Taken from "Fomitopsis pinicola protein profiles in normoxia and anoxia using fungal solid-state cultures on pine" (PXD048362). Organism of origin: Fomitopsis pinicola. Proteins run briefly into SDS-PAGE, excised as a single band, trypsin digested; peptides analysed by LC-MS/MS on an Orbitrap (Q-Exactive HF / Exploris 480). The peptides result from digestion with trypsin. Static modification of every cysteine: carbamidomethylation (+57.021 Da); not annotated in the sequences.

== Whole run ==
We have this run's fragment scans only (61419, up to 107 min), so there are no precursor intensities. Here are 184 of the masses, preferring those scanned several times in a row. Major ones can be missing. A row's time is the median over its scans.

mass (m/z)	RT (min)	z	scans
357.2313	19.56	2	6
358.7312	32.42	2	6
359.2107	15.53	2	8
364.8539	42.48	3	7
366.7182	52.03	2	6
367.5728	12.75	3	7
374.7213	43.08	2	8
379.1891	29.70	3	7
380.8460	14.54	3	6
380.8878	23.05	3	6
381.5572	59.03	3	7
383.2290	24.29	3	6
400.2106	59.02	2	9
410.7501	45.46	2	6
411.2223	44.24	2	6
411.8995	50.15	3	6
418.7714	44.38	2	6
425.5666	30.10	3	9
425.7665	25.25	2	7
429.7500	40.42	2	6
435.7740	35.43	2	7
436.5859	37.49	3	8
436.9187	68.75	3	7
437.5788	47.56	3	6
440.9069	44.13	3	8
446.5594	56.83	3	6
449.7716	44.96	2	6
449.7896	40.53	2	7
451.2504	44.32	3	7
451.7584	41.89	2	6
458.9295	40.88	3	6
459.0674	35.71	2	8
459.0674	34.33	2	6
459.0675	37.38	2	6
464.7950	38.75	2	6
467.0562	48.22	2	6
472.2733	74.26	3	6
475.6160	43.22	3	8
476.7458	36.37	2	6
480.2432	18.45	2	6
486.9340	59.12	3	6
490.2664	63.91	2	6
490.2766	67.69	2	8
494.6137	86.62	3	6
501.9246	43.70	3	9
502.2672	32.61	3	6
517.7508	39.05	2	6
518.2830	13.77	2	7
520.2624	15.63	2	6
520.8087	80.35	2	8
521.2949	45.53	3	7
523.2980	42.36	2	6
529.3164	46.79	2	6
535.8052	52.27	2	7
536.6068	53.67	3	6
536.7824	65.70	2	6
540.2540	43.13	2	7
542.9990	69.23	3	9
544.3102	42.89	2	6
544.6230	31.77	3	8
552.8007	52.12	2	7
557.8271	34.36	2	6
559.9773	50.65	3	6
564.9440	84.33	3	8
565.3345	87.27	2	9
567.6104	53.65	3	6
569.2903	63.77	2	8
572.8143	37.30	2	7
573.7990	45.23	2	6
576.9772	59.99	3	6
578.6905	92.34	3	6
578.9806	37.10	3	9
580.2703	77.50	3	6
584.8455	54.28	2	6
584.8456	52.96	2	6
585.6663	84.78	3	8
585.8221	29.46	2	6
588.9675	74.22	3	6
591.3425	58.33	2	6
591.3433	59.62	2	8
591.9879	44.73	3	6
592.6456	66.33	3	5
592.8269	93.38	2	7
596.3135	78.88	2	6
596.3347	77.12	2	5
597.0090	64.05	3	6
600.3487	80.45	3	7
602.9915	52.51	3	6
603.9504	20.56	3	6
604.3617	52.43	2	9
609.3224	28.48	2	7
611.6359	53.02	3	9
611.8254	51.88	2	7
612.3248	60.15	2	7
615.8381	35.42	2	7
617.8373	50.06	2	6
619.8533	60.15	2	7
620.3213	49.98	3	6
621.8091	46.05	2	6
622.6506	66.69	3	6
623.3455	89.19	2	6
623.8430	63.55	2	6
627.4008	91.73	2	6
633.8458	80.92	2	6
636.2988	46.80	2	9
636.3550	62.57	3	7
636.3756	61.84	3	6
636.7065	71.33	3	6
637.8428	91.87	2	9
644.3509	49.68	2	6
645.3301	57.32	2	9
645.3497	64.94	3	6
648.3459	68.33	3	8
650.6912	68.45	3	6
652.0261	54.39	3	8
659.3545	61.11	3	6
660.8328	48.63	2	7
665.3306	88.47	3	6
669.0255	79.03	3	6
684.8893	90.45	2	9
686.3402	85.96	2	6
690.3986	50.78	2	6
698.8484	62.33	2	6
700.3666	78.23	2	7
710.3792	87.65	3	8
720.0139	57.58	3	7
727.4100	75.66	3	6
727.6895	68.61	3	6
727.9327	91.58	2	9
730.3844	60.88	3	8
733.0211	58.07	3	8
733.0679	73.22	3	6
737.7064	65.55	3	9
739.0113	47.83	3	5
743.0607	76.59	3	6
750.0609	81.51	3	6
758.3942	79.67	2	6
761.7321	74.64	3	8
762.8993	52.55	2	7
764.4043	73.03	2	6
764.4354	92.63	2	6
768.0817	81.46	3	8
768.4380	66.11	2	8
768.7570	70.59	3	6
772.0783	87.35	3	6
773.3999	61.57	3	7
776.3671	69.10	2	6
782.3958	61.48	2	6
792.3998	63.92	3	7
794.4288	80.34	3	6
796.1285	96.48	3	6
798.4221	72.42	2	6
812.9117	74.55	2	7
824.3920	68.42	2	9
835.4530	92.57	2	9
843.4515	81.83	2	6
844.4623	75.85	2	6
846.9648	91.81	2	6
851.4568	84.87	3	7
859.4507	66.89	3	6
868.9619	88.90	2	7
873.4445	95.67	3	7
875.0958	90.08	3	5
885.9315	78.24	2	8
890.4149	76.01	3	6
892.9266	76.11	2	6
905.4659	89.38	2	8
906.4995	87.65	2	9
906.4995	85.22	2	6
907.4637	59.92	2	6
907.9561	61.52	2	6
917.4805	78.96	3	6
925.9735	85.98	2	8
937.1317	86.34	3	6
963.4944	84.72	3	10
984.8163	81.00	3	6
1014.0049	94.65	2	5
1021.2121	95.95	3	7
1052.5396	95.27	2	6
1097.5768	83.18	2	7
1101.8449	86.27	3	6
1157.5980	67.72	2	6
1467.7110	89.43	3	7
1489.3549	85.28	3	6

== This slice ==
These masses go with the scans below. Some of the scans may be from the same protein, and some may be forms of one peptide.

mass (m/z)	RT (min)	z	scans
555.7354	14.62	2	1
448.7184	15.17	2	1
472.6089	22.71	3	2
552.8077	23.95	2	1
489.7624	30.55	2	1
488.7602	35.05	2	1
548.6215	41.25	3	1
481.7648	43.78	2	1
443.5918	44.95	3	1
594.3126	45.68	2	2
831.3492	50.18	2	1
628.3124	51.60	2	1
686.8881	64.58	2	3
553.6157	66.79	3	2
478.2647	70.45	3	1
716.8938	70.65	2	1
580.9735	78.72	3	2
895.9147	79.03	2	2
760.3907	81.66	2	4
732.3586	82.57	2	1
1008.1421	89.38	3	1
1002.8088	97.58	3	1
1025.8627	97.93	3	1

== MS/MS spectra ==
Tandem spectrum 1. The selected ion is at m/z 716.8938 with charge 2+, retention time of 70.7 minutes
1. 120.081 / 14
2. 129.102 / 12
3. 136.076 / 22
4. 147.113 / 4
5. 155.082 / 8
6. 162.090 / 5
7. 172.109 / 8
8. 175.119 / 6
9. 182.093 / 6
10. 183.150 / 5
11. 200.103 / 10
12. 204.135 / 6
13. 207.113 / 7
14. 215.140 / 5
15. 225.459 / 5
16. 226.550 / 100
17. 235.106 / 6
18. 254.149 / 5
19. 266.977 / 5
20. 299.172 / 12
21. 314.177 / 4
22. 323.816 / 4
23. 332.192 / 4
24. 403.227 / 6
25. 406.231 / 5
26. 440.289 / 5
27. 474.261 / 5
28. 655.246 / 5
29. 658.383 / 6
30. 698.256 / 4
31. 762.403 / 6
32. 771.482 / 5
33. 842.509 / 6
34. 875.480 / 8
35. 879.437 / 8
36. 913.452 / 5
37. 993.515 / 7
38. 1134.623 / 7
Possible identities:
1) QAVYEALALAAQGK: 0.99
From: alcohol dehydrogenase (FOMPIDRAFT_1032108, S8FFE8, Fomitopsis schrenkii)
Fragment assignments: 136.076 = Y immonium, 299.172 = b3, 129.102 = y1-H2O, 200.103 = b2, 172.109 = a2, 1134.623 = y11, 403.227 = y4, 842.509 = y9, 658.383 = y7, 204.135 = y2, 182.093 = b2-H2O, 474.261 = y5, 771.482 = y8, 332.192 = y3, 147.113 = y1

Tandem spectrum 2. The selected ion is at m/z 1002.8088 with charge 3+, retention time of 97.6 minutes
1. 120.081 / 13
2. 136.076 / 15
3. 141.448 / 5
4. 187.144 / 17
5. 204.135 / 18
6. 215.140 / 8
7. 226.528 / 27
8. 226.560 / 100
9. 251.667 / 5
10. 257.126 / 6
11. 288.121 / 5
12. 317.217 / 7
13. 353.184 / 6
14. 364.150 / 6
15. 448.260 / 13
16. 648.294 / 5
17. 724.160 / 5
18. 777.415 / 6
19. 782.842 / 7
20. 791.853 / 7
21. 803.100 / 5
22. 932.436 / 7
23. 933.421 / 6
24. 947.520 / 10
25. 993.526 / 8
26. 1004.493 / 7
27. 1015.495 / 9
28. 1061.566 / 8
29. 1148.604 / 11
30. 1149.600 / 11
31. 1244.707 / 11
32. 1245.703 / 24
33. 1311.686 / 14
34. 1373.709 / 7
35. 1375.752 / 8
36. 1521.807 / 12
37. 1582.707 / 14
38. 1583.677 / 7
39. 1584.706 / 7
Possible identities:
1) FAYDHGIQTFDTADIYSNGLSEIMLGK: 0.90
From: NADP-dependent oxidoreductase domain-containing protein (FOMPIDRAFT_1026254, S8EXJ8, Fomitopsis schrenkii)
Fragment assignments: 204.135 = y2, 136.076 = Y immonium, 1582.707 = b14, 1311.686 = y12, 448.260 = y4, 120.081 = F immonium, 1149.600 = y11 M+1, 1148.604 = y11, 947.520 = y9, 1061.566 = y10, 317.217 = y3, 791.853 = b14^2+, 932.436 = b8, 782.842 = b14-H2O^2+, 777.415 = y7, 364.150 = int(TFD), 648.294 = b11^2+, 288.121 = int(DTA)

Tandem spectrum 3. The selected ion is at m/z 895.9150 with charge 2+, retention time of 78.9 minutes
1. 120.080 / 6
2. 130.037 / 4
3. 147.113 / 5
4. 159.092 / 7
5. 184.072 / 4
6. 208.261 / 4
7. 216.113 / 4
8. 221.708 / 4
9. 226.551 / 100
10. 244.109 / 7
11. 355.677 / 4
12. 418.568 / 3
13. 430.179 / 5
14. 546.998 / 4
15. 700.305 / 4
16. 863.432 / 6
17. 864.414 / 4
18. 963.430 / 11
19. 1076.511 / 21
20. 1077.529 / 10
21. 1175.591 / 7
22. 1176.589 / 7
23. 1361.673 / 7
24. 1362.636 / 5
Possible identities:
1) GWGEWVIDDQEEVTK: 0.90
From: NADP-dependent oxidoreductase domain-containing protein (FOMPIDRAFT_1026254, S8EXJ8, Fomitopsis schrenkii)
Fragment assignments: 1076.511 = y9, 963.430 = y8, 1176.589 = y10 M+1, 1175.591 = y10, 159.092 = W immonium, 1361.673 = y11, 244.109 = b2, 430.179 = b4, 147.113 = y1, 216.113 = a2

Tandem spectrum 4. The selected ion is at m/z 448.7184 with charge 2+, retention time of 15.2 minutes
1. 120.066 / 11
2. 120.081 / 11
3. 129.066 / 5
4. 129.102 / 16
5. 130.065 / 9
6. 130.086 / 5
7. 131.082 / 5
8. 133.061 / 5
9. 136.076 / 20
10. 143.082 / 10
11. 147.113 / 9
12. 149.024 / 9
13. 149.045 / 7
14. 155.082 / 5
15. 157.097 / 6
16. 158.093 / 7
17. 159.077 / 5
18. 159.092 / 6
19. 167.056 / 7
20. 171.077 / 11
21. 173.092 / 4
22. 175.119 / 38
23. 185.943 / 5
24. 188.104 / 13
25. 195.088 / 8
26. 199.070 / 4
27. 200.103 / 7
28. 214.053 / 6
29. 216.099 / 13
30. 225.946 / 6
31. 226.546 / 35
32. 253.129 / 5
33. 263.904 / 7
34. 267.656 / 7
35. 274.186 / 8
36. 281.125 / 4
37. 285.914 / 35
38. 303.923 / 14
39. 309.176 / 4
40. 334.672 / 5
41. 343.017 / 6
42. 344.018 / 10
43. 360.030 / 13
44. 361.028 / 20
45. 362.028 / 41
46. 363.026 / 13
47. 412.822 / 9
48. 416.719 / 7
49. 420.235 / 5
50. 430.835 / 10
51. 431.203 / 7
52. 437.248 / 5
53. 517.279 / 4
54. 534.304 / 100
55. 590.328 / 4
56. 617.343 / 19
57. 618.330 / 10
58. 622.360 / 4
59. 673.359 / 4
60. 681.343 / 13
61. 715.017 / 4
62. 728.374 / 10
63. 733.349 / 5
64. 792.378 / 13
Possible identities:
1) NTM(ox)PYVR: 0.99
From: NADP-dependent oxidoreductase domain-containing protein (FOMPIDRAFT_1026254, S8EXJ8, Fomitopsis schrenkii)
Fragment assignments: 534.304 = y4, 175.119 = y1, 136.076 = Y immonium, 617.343 = y5-CH4SO, 188.104 = a2, 681.343 = y5, 216.099 = b2, 274.186 = y2, 158.093 = y1-NH3, 267.656 = y4^2+, 416.719 = parent-CH4SO^2+, 437.248 = y3, 517.279 = y4-NH3, 199.070 = b2-NH3

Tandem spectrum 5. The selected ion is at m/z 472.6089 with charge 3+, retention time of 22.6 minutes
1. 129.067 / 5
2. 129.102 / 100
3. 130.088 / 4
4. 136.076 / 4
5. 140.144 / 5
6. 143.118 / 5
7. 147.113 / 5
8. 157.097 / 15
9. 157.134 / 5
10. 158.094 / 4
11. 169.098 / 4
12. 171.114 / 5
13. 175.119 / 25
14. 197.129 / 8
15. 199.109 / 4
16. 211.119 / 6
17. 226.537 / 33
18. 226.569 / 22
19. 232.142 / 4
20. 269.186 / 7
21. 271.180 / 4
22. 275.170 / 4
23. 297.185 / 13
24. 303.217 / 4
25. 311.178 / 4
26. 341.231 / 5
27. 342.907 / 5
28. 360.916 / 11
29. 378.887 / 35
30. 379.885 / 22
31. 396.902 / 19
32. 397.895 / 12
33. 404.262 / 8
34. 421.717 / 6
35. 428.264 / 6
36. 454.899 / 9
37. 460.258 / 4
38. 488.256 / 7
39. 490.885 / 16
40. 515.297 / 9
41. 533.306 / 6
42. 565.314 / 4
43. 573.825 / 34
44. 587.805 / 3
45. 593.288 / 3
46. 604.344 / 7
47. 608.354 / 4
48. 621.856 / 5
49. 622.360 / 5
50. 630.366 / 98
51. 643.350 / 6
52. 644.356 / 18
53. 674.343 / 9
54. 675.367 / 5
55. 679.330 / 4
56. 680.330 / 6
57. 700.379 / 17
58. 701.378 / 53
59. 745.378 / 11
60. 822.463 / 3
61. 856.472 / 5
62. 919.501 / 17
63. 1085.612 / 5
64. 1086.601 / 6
Possible identities:
1) GVLARPFAAETKR: 0.99
From: NADP-dependent oxidoreductase domain-containing protein (FOMPIDRAFT_1026254, S8EXJ8, Fomitopsis schrenkii)
Fragment assignments: 129.102 = a2, 630.366 = y11^2+, 573.825 = y10^2+, 175.119 = y1, 919.501 = y8, 157.097 = b2, 515.297 = y4-H2O, 404.262 = y3, 604.344 = y5, 533.306 = y4, 341.231 = int(LAR), 622.360 = y11-NH3^2+ M+1, 621.856 = y11-NH3^2+, 460.258 = y8^2+, 158.094 = y1-NH3, 303.217 = y2, 565.314 = y10-NH3^2+

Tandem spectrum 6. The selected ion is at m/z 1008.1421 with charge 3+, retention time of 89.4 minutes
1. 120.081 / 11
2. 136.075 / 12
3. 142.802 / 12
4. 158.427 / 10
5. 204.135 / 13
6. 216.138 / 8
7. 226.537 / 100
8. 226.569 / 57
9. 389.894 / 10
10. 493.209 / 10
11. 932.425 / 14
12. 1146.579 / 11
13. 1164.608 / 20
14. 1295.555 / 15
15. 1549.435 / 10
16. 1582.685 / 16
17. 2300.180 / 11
Compared with scan 2, this peptide measures about 16.00 Da heavier. Recurring here: that scan's b8, b14 and y2. Shifted by that mass: that scan's y11 to 1164.608.
Possible identities:
1) FAYDHGIQTFDTADIYSNGLSEIM(ox)LGK: 0.60
From: NADP-dependent oxidoreductase domain-containing protein (FOMPIDRAFT_1026254, S8EXJ8, Fomitopsis schrenkii), if the peptide is right
Fragment assignments: 1164.608 = y11, 1582.685 = b14, 1295.555 = b11, 932.425 = b8, 204.135 = y2, 136.075 = Y immonium, 120.081 = F immonium, 1146.579 = y11-H2O

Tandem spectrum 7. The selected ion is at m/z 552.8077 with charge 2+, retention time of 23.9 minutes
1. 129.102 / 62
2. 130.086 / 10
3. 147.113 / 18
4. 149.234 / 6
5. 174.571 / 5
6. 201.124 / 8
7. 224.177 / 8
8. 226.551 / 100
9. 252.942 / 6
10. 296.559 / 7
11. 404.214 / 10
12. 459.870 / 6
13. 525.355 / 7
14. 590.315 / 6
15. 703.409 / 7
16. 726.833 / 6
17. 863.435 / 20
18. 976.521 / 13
Possible identities:
1) KLCLSVGAEK: 0.99
From: alcohol dehydrogenase (FOMPIDRAFT_1032108, S8FFE8, Fomitopsis schrenkii)
Fragment assignments: 129.102 = y1-H2O, 863.435 = y8, 147.113 = y1, 976.521 = y9, 404.214 = y4, 130.086 = y1-NH3, 224.177 = b2-H2O, 703.409 = y7, 590.315 = y6

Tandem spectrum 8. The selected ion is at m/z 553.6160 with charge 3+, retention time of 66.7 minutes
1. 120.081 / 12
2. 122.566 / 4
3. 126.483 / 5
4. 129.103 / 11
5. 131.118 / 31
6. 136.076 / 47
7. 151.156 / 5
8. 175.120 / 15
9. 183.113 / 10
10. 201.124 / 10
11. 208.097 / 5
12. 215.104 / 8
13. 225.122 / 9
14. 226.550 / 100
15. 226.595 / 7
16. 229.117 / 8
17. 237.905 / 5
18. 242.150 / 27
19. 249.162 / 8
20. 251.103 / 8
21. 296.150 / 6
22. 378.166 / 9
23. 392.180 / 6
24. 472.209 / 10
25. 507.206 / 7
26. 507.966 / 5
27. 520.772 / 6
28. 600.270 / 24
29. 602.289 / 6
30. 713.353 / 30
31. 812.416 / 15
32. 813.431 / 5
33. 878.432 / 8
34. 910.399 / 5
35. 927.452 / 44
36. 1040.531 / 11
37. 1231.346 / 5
Possible identities:
1) LQVDYIDVLQCHR: 0.99
From: NADP-dependent oxidoreductase domain-containing protein (FOMPIDRAFT_1026254, S8EXJ8, Fomitopsis schrenkii)
Fragment assignments: 136.076 = Y immonium, 927.452 = y7, 713.353 = y5, 242.150 = b2, 600.270 = y4, 175.120 = y1, 812.416 = y6, 1040.531 = y8, 472.209 = y3, 201.124 = int(ID-CO), 225.122 = b2-NH3, 378.166 = int(VDY), 215.104 = int(VD), 229.117 = int(ID), 507.206 = int(DYID), 392.180 = int(DYI), 520.772 = y8^2+

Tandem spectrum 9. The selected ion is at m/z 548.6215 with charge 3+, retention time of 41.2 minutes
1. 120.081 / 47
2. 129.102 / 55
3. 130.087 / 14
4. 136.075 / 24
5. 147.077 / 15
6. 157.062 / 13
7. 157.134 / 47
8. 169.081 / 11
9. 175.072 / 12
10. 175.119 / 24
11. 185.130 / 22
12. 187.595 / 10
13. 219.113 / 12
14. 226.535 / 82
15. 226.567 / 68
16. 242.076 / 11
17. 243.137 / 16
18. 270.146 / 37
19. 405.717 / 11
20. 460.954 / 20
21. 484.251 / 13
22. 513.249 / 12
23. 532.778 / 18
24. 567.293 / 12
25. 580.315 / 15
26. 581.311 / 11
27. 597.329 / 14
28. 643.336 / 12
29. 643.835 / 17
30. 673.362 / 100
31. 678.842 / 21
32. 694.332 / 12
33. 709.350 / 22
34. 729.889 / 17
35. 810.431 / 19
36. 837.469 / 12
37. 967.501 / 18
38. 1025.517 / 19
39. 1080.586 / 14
Possible identities:
1) SSLAFLNTHPATTQR: 0.99
From: Peptidase M48 domain-containing protein (FOMPIDRAFT_1025277, S8DUE6, Fomitopsis schrenkii)
Fragment assignments: 673.362 = y6, 120.081 = F immonium, 270.146 = b3-H2O, 175.119 = y1, 678.842 = y12^2+, 1025.517 = y9, 810.431 = y7, 643.835 = y11^2+ M+1, 147.077 = a2, 157.062 = b2-H2O, 175.072 = b2, 643.336 = y11^2+, 405.717 = y7^2+

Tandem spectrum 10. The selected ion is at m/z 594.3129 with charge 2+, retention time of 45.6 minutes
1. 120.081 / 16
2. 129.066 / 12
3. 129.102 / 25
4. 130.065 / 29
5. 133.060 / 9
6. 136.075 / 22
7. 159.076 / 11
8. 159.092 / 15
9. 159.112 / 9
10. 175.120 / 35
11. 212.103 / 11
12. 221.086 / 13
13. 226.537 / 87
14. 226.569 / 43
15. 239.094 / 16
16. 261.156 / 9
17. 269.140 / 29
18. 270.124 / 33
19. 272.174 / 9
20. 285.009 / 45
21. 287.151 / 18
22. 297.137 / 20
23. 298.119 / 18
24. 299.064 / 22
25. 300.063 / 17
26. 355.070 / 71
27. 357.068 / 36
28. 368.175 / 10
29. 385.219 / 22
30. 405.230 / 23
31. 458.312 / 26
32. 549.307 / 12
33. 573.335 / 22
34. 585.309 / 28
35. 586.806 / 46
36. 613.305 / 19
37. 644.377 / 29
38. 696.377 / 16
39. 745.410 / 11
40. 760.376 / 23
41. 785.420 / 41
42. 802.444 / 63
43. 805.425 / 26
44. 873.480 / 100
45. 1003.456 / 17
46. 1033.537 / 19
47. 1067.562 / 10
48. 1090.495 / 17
Possible identities:
1) QWAGTADIVAR: 0.99
From: NADP-dependent oxidoreductase domain-containing protein (FOMPIDRAFT_1026254, S8EXJ8, Fomitopsis schrenkii)
Fragment assignments: 873.480 = y9, 802.444 = y8, 785.420 = y8-NH3, 175.120 = y1, 644.377 = y6, 585.309 = parent-H2O^2+, 458.312 = y4, 573.335 = y5, 297.137 = b2-H2O, 287.151 = a2, 298.119 = b2-NH3, 159.092 = W immonium, 745.410 = y7, 368.175 = b3-H2O
Likely also present: VSDQFTAM(ox)FK [z=2] - 613.305 = y5, 760.376 = y6, 1003.456 = y8, 1090.495 = y9

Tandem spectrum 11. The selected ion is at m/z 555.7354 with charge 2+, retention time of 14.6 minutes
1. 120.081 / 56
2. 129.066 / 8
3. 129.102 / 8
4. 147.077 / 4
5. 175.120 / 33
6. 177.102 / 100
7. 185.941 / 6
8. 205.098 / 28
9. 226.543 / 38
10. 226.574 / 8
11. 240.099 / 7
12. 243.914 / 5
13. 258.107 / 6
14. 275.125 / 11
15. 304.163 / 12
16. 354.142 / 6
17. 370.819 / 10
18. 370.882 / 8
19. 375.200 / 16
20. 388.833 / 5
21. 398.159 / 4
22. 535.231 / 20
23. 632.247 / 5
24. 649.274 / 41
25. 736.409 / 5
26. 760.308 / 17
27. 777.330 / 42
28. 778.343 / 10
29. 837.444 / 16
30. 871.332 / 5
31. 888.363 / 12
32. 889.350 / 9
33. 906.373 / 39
Possible identities:
1) GFEQNCAER: 0.99
From: alcohol dehydrogenase (FOMPIDRAFT_1032108, S8FFE8, Fomitopsis schrenkii)
Fragment assignments: 177.102 = a2, 120.081 = F immonium, 777.330 = y6, 649.274 = y5, 906.373 = y7, 175.120 = y1, 205.098 = b2, 535.231 = y4, 760.308 = y6-NH3, 375.200 = y3, 304.163 = y2, 888.363 = y7-H2O, 889.350 = y7-NH3, 240.099 = int(EQ-H2O), 258.107 = int(EQ), 632.247 = y5-NH3

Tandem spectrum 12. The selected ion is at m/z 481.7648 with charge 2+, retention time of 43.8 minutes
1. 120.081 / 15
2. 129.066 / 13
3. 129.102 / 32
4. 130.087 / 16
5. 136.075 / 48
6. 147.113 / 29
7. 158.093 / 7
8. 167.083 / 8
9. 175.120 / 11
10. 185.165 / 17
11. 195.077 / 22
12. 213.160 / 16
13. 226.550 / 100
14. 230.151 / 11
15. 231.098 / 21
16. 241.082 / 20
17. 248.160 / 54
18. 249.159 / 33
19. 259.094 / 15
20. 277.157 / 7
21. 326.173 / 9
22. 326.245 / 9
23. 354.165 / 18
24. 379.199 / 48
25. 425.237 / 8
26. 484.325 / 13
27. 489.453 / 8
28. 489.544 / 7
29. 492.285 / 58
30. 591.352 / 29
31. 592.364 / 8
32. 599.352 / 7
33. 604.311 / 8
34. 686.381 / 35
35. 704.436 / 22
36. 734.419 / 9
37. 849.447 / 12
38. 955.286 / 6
Possible identities:
1) EELVIMTK: 0.99
From: NADP-dependent oxidoreductase domain-containing protein (FOMPIDRAFT_1026254, S8EXJ8, Fomitopsis schrenkii)
Fragment assignments: 492.285 = y4, 248.160 = y2, 379.199 = y3, 129.102 = y1-H2O, 147.113 = y1, 591.352 = y5, 704.436 = y6, 231.098 = a2, 241.082 = b2-H2O, 354.165 = b3-H2O, 185.165 = int(LV-CO), 130.087 = y1-NH3, 213.160 = int(LV), 259.094 = b2, 230.151 = y2-H2O, 326.245 = int(LVI)
Likely also present: LYSDIVPR [z=2] - 175.120 = y1, 484.325 = y4, 599.352 = y5, 686.381 = y6, 849.447 = y7

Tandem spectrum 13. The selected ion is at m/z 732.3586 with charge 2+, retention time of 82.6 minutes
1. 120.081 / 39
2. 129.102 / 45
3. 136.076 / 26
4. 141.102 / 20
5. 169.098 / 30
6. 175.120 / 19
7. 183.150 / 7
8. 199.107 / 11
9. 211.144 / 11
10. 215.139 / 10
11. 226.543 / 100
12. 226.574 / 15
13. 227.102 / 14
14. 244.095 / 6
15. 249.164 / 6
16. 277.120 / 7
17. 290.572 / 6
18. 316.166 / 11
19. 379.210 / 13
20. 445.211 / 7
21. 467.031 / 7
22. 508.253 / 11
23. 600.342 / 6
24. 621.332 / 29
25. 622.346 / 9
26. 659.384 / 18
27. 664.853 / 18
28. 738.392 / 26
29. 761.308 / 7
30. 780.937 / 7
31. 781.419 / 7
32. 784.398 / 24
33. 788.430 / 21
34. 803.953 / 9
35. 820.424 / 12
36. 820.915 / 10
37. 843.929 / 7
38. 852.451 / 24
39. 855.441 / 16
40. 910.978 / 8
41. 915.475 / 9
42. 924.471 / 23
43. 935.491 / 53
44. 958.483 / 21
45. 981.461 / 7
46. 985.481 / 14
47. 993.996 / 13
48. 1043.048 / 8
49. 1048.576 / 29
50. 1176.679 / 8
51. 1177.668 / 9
Possible identities: not identified
Several fragments fit a peptide of similar m/z: IPAFEGSDGFKLFETQAIAR [z=3] - 175.120 = y1, 211.144 = b2, 659.384 = y6, 788.430 = y7, 935.491 = y8, 1048.576 = y9, 1176.679 = y10

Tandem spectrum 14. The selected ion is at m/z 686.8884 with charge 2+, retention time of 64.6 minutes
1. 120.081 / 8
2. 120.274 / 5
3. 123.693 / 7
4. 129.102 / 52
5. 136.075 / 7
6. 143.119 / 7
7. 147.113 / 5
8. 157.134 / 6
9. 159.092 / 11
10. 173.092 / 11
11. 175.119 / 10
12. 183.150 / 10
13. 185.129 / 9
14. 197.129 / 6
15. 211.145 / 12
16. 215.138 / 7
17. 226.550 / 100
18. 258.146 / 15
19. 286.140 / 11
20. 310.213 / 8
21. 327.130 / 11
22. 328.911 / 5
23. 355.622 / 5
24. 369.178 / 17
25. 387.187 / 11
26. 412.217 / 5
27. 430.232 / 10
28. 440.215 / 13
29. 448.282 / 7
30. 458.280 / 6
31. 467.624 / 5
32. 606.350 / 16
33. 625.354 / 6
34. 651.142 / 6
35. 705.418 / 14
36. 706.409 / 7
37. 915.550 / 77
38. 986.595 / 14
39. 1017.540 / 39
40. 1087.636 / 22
Possible identities:
1) DGITAPIVGTTSLK: 0.99
From: NADP-dependent oxidoreductase domain-containing protein (FOMPIDRAFT_1026254, S8EXJ8, Fomitopsis schrenkii)
Fragment assignments: 915.550 = y9, 129.102 = y1-H2O, 1087.636 = y11, 369.178 = b4-H2O, 606.350 = y6, 258.146 = a3, 986.595 = y10, 705.418 = y7, 440.215 = b5-H2O, 286.140 = b3, 387.187 = b4, 310.213 = int(PIV), 448.282 = y4, 458.280 = y9^2+, 147.113 = y1

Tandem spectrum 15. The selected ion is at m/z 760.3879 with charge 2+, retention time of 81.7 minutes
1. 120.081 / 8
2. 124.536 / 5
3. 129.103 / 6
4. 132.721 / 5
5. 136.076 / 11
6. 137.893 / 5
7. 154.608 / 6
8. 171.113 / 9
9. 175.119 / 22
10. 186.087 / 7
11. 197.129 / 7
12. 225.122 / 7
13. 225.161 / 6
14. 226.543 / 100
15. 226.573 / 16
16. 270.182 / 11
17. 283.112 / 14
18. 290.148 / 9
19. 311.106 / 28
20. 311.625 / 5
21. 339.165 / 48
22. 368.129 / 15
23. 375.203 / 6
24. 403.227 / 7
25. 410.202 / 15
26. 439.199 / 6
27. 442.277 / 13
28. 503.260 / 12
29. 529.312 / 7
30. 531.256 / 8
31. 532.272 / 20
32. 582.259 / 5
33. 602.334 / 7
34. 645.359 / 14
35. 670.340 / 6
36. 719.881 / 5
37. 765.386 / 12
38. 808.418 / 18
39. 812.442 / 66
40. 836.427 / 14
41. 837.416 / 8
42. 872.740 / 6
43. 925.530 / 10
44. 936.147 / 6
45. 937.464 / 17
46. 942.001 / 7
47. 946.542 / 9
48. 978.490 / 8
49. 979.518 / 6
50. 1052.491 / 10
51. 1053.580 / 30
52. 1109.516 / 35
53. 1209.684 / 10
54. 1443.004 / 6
Possible identities:
1) M(ox)YGVGAIPWSPLGR: 0.99
From: NADP-dependent oxidoreductase domain-containing protein (FOMPIDRAFT_1026254, S8EXJ8, Fomitopsis schrenkii)
Fragment assignments: 812.442 = y7, 1053.580 = y10, 311.106 = b2, 175.119 = y1, 368.129 = b3, 283.112 = a2, 442.277 = y4, 136.076 = Y immonium, 1209.684 = y12, 925.530 = y8, 531.256 = b6-CH4SO, 529.312 = y5
Likely also present: VAVVTGGGSGIGTMIAAAYVQNGGK [z=3] - 171.113 = b2, 270.182 = b3, 503.260 = y5, 765.386 = y7, 836.427 = y8

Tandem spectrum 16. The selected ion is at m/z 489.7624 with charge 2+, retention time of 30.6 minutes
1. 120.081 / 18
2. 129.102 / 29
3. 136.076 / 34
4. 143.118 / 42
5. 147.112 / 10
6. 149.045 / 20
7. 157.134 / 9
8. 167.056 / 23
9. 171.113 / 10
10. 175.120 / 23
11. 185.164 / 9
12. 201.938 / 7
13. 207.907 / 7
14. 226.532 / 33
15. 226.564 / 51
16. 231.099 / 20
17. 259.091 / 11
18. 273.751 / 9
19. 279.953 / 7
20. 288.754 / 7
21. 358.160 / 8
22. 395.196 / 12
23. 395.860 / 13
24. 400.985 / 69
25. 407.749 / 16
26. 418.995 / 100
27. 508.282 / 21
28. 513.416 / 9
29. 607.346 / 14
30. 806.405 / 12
Relative to scan 12, this peptide measures about 16.00 Da heavier. The peaks in common include scan 12's b2 and y1. Moved by the same mass: scan 12's y3 to 395.196, y4 to 508.282, y5 to 607.346.
Possible identities:
1) EELVIM(ox)TK: 0.90
From: NADP-dependent oxidoreductase domain-containing protein (FOMPIDRAFT_1026254, S8EXJ8, Fomitopsis schrenkii)
Fragment assignments: 129.102 = y1-H2O, 508.282 = y4, 231.099 = a2, 607.346 = y5, 395.196 = y3, 259.091 = b2, 147.112 = y1

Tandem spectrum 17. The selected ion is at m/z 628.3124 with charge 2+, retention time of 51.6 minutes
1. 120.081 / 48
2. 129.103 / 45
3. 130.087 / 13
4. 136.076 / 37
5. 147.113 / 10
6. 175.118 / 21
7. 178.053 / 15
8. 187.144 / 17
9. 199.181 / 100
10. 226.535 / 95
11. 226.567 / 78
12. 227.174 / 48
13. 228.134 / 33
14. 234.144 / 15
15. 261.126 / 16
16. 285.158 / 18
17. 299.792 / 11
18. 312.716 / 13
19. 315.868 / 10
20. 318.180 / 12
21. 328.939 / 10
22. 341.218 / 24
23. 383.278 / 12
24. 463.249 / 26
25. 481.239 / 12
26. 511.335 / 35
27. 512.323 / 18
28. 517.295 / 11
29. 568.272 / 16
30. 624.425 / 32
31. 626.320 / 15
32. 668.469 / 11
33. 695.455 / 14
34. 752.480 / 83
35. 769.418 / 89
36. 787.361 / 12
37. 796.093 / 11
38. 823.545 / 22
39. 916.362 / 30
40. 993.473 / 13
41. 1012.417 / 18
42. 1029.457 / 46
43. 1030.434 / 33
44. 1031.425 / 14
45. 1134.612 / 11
Possible identities:
1) IILGCMSYGNK: 0.99
From: NADP-dependent oxidoreductase domain-containing protein (FOMPIDRAFT_1026254, S8EXJ8, Fomitopsis schrenkii)
Fragment assignments: 199.181 = a2, 227.174 = b2, 1029.457 = y9, 129.103 = y1-H2O, 136.076 = Y immonium, 916.362 = y8, 1012.417 = y9-NH3, 568.272 = y5, 130.087 = y1-NH3, 481.239 = y4, 318.180 = y3, 147.113 = y1
Likely also present: RLLQLAGVEDCYTQSK [z=3] - 234.144 = y2, 383.278 = b3, 463.249 = y4, 511.335 = b4, 695.455 = b6, 752.480 = b7

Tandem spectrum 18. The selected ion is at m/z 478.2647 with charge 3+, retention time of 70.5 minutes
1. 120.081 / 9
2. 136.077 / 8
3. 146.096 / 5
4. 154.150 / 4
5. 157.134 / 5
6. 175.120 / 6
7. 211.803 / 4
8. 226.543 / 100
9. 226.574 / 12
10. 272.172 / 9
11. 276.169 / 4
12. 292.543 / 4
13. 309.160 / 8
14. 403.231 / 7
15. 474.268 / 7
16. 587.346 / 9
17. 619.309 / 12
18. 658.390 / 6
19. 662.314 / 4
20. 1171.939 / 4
The same neutral mass as scan 1, in a different charge state and at about the same time. The peaks in common include that scan's y4, y5 and y7.
Possible identities:
1) QAVYEALALAAQGK: 0.90
From: alcohol dehydrogenase (FOMPIDRAFT_1032108, S8FFE8, Fomitopsis schrenkii)
Fragment assignments: 587.346 = y6, 136.077 = Y immonium, 474.268 = y5, 403.231 = y4, 658.390 = y7, 662.314 = b6

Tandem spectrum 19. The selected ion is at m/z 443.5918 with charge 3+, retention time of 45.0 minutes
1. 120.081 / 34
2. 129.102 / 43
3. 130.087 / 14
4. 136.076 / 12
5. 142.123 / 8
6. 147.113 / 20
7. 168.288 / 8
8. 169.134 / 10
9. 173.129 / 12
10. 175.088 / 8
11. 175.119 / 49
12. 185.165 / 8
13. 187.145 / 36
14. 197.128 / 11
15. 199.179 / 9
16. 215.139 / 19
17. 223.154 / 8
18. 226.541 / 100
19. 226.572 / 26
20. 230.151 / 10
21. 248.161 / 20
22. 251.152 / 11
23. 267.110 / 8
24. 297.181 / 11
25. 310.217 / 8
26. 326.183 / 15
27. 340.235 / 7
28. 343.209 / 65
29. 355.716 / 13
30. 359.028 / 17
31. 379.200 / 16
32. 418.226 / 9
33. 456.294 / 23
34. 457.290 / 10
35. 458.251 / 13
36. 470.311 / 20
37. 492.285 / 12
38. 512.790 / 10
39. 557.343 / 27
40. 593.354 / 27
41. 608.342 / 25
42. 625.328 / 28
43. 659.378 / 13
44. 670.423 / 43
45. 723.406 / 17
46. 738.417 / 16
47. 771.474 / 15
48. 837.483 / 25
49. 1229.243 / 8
Compared with scan 12, this peptide measures about 366.24 Da heavier. Shared peaks include that scan's y1, y2, y3 and y4. Shifted by that mass: that scan's b2 to 625.328 (b5 here).
Possible identities:
1) LPREELVIMTK: 0.99
From: NADP-dependent oxidoreductase domain-containing protein (FOMPIDRAFT_1026254, S8EXJ8, Fomitopsis schrenkii)
Fragment assignments: 175.119 = b3-H2O^2+, 129.102 = y1-H2O, 625.328 = b5, 837.483 = b7, 608.342 = y10^2+, 248.161 = y2, 147.113 = y1, 379.200 = y3, 738.417 = b6, 130.087 = y1-NH3, 492.285 = y4, 230.151 = y2-H2O

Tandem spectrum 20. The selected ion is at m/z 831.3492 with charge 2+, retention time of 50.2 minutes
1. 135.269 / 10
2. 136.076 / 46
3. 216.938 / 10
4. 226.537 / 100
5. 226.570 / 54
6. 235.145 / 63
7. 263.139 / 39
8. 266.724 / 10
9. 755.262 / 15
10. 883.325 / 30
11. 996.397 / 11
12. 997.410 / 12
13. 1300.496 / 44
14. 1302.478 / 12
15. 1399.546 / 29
Possible identities:
1) YVVGSCLQCEMCR: 0.90
From: alcohol dehydrogenase (FOMPIDRAFT_1032108, S8FFE8, Fomitopsis schrenkii)
Fragment assignments: 235.145 = a2, 136.076 = Y immonium, 1300.496 = y10, 263.139 = b2, 883.325 = y6, 1399.546 = y11, 755.262 = y5, 996.397 = y7

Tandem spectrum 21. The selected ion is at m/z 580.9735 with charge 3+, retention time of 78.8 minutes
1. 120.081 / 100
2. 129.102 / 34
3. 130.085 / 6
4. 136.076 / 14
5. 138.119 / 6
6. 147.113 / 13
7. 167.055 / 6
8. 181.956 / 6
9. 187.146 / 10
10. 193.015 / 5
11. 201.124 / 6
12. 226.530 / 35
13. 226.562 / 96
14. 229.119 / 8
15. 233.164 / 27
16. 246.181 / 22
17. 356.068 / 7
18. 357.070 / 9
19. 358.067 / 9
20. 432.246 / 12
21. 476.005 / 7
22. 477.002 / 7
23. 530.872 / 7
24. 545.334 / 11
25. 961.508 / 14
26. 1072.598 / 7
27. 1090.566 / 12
Possible identities:
1) FLDFKESTDLIADVK: 0.90
From: alcohol dehydrogenase (FOMPIDRAFT_1032108, S8FFE8, Fomitopsis schrenkii)
Fragment assignments: 120.081 = F immonium, 129.102 = y1-H2O, 233.164 = a2, 246.181 = y2, 961.508 = y9, 147.113 = y1, 1090.566 = y10, 432.246 = y4, 545.334 = y5, 229.119 = int(LD), 201.124 = int(LD-CO), 130.085 = y1-NH3

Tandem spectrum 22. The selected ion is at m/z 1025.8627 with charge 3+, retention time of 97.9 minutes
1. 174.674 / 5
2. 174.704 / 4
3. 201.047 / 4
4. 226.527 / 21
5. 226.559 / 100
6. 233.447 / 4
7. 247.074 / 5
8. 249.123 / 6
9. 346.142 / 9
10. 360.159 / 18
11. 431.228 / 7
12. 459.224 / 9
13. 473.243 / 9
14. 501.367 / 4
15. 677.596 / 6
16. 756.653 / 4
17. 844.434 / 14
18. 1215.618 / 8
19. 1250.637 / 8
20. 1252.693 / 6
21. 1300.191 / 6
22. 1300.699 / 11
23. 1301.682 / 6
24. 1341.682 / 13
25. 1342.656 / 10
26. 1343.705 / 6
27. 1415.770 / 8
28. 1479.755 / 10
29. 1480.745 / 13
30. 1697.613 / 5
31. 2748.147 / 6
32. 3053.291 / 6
Possible identities:
1) EFSIVADVVSDYPLKAPSELAPGECILR: 0.60
From: alcohol dehydrogenase (FOMPIDRAFT_1032108, S8FFE8, Fomitopsis schrenkii), if the peptide is right
Fragment assignments: 844.434 = y7, 1341.682 = y12, 1300.699 = y24^2+ M+1, 346.142 = b3-H2O, 459.224 = b4-H2O, 1250.637 = y23^2+, 1300.191 = y24^2+, 249.123 = a2

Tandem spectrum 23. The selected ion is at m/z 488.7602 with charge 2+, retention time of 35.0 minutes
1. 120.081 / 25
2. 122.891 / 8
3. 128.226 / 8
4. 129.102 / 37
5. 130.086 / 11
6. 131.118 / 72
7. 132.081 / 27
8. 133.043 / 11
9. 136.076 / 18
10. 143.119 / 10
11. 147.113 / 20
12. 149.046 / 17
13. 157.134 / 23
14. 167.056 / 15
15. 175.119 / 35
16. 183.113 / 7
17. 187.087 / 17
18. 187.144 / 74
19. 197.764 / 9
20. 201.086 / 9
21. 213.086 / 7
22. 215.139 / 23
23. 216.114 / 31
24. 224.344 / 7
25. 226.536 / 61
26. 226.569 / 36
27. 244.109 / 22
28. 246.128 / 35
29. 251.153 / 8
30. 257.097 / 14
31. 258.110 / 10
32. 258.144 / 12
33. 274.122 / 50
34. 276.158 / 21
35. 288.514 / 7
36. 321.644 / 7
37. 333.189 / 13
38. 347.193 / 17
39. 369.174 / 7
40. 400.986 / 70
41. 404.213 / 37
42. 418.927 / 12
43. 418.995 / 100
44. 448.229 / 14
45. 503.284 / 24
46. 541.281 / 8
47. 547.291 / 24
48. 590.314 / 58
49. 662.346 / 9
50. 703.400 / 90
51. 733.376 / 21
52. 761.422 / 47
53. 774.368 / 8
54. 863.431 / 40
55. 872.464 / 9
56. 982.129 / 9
Relative to scan 7, the neutral mass is about 128.09 Da lighter. Shared peaks include that scan's y1, y4, y6, y7 and y8.
Possible identities:
1) LCLSVGAEK: 0.99
From: alcohol dehydrogenase (FOMPIDRAFT_1032108, S8FFE8, Fomitopsis schrenkii)
Fragment assignments: 703.400 = y7, 590.314 = y6, 274.122 = b2, 863.431 = y8, 404.213 = y4, 129.102 = y1-H2O, 246.128 = a2, 503.284 = y5, 276.158 = y2, 147.113 = y1, 347.193 = y3, 258.144 = y2-H2O, 133.043 = C(cam) immonium, 130.086 = y1-NH3, 258.110 = int(GAE)

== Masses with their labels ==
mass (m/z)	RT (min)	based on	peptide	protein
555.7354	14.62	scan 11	GFEQNCAER	alcohol dehydrogenase (S8FFE8)
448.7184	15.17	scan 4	NTM(ox)PYVR	NADP-dependent oxidoreductase domain-containing protein (S8EXJ8)
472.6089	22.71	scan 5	GVLARPFAAETKR	NADP-dependent oxidoreductase domain-containing protein (S8EXJ8)
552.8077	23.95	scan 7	KLCLSVGAEK	alcohol dehydrogenase (S8FFE8)
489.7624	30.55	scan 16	EELVIM(ox)TK	NADP-dependent oxidoreductase domain-containing protein (S8EXJ8)
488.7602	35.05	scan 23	LCLSVGAEK	alcohol dehydrogenase (S8FFE8)
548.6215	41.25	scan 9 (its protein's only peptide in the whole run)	SSLAFLNTHPATTQR	Peptidase M48 domain-containing protein (S8DUE6) (rests on one peptide)
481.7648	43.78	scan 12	EELVIMTK	NADP-dependent oxidoreductase domain-containing protein (S8EXJ8)
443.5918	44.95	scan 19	LPREELVIMTK	NADP-dependent oxidoreductase domain-containing protein (S8EXJ8)
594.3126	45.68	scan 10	QWAGTADIVAR	NADP-dependent oxidoreductase domain-containing protein (S8EXJ8)
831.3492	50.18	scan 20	YVVGSCLQCEMCR	alcohol dehydrogenase (S8FFE8)
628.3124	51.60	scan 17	IILGCMSYGNK	NADP-dependent oxidoreductase domain-containing protein (S8EXJ8)
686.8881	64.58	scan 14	DGITAPIVGTTSLK	NADP-dependent oxidoreductase domain-containing protein (S8EXJ8)
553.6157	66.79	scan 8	LQVDYIDVLQCHR	NADP-dependent oxidoreductase domain-containing protein (S8EXJ8)
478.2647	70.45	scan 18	QAVYEALALAAQGK	alcohol dehydrogenase (S8FFE8)
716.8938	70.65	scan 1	QAVYEALALAAQGK	alcohol dehydrogenase (S8FFE8)
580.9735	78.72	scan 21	FLDFKESTDLIADVK	alcohol dehydrogenase (S8FFE8)
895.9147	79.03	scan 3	GWGEWVIDDQEEVTK	NADP-dependent oxidoreductase domain-containing protein (S8EXJ8)
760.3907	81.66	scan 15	M(ox)YGVGAIPWSPLGR	NADP-dependent oxidoreductase domain-containing protein (S8EXJ8)
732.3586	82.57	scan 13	no label	-
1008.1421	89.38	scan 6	FAYDHGIQTFDTADIYSNGLSEIM(ox)LGK (uncertain)	NADP-dependent oxidoreductase domain-containing protein (S8EXJ8), if the peptide is right
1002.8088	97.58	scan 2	FAYDHGIQTFDTADIYSNGLSEIMLGK	NADP-dependent oxidoreductase domain-containing protein (S8EXJ8)
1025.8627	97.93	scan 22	EFSIVADVVSDYPLKAPSELAPGECILR (uncertain)	alcohol dehydrogenase (S8FFE8), if the peptide is right

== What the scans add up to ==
- Scans 1, 7, 11, 18, 20, 21 and 23: 6 peptides of alcohol dehydrogenase (FOMPIDRAFT_1032108, S8FFE8, Fomitopsis schrenkii). These scans cover residues 103-115, 117-125, 220-244 and 311-324 of its 357 residues. Scan 22 may belong here too.
- Scans 2, 3, 4, 5, 8, 10, 12, 14, 15, 16, 17 and 19: 11 peptides of NADP-dependent oxidoreductase domain-containing protein (FOMPIDRAFT_1026254, S8EXJ8, Fomitopsis schrenkii). These scans cover residues 6-12, 23-48, 52-78, 85-95, 143-155, 230-256, 268-278 and 302-315 of its 349 residues. Scan 6 may belong here too.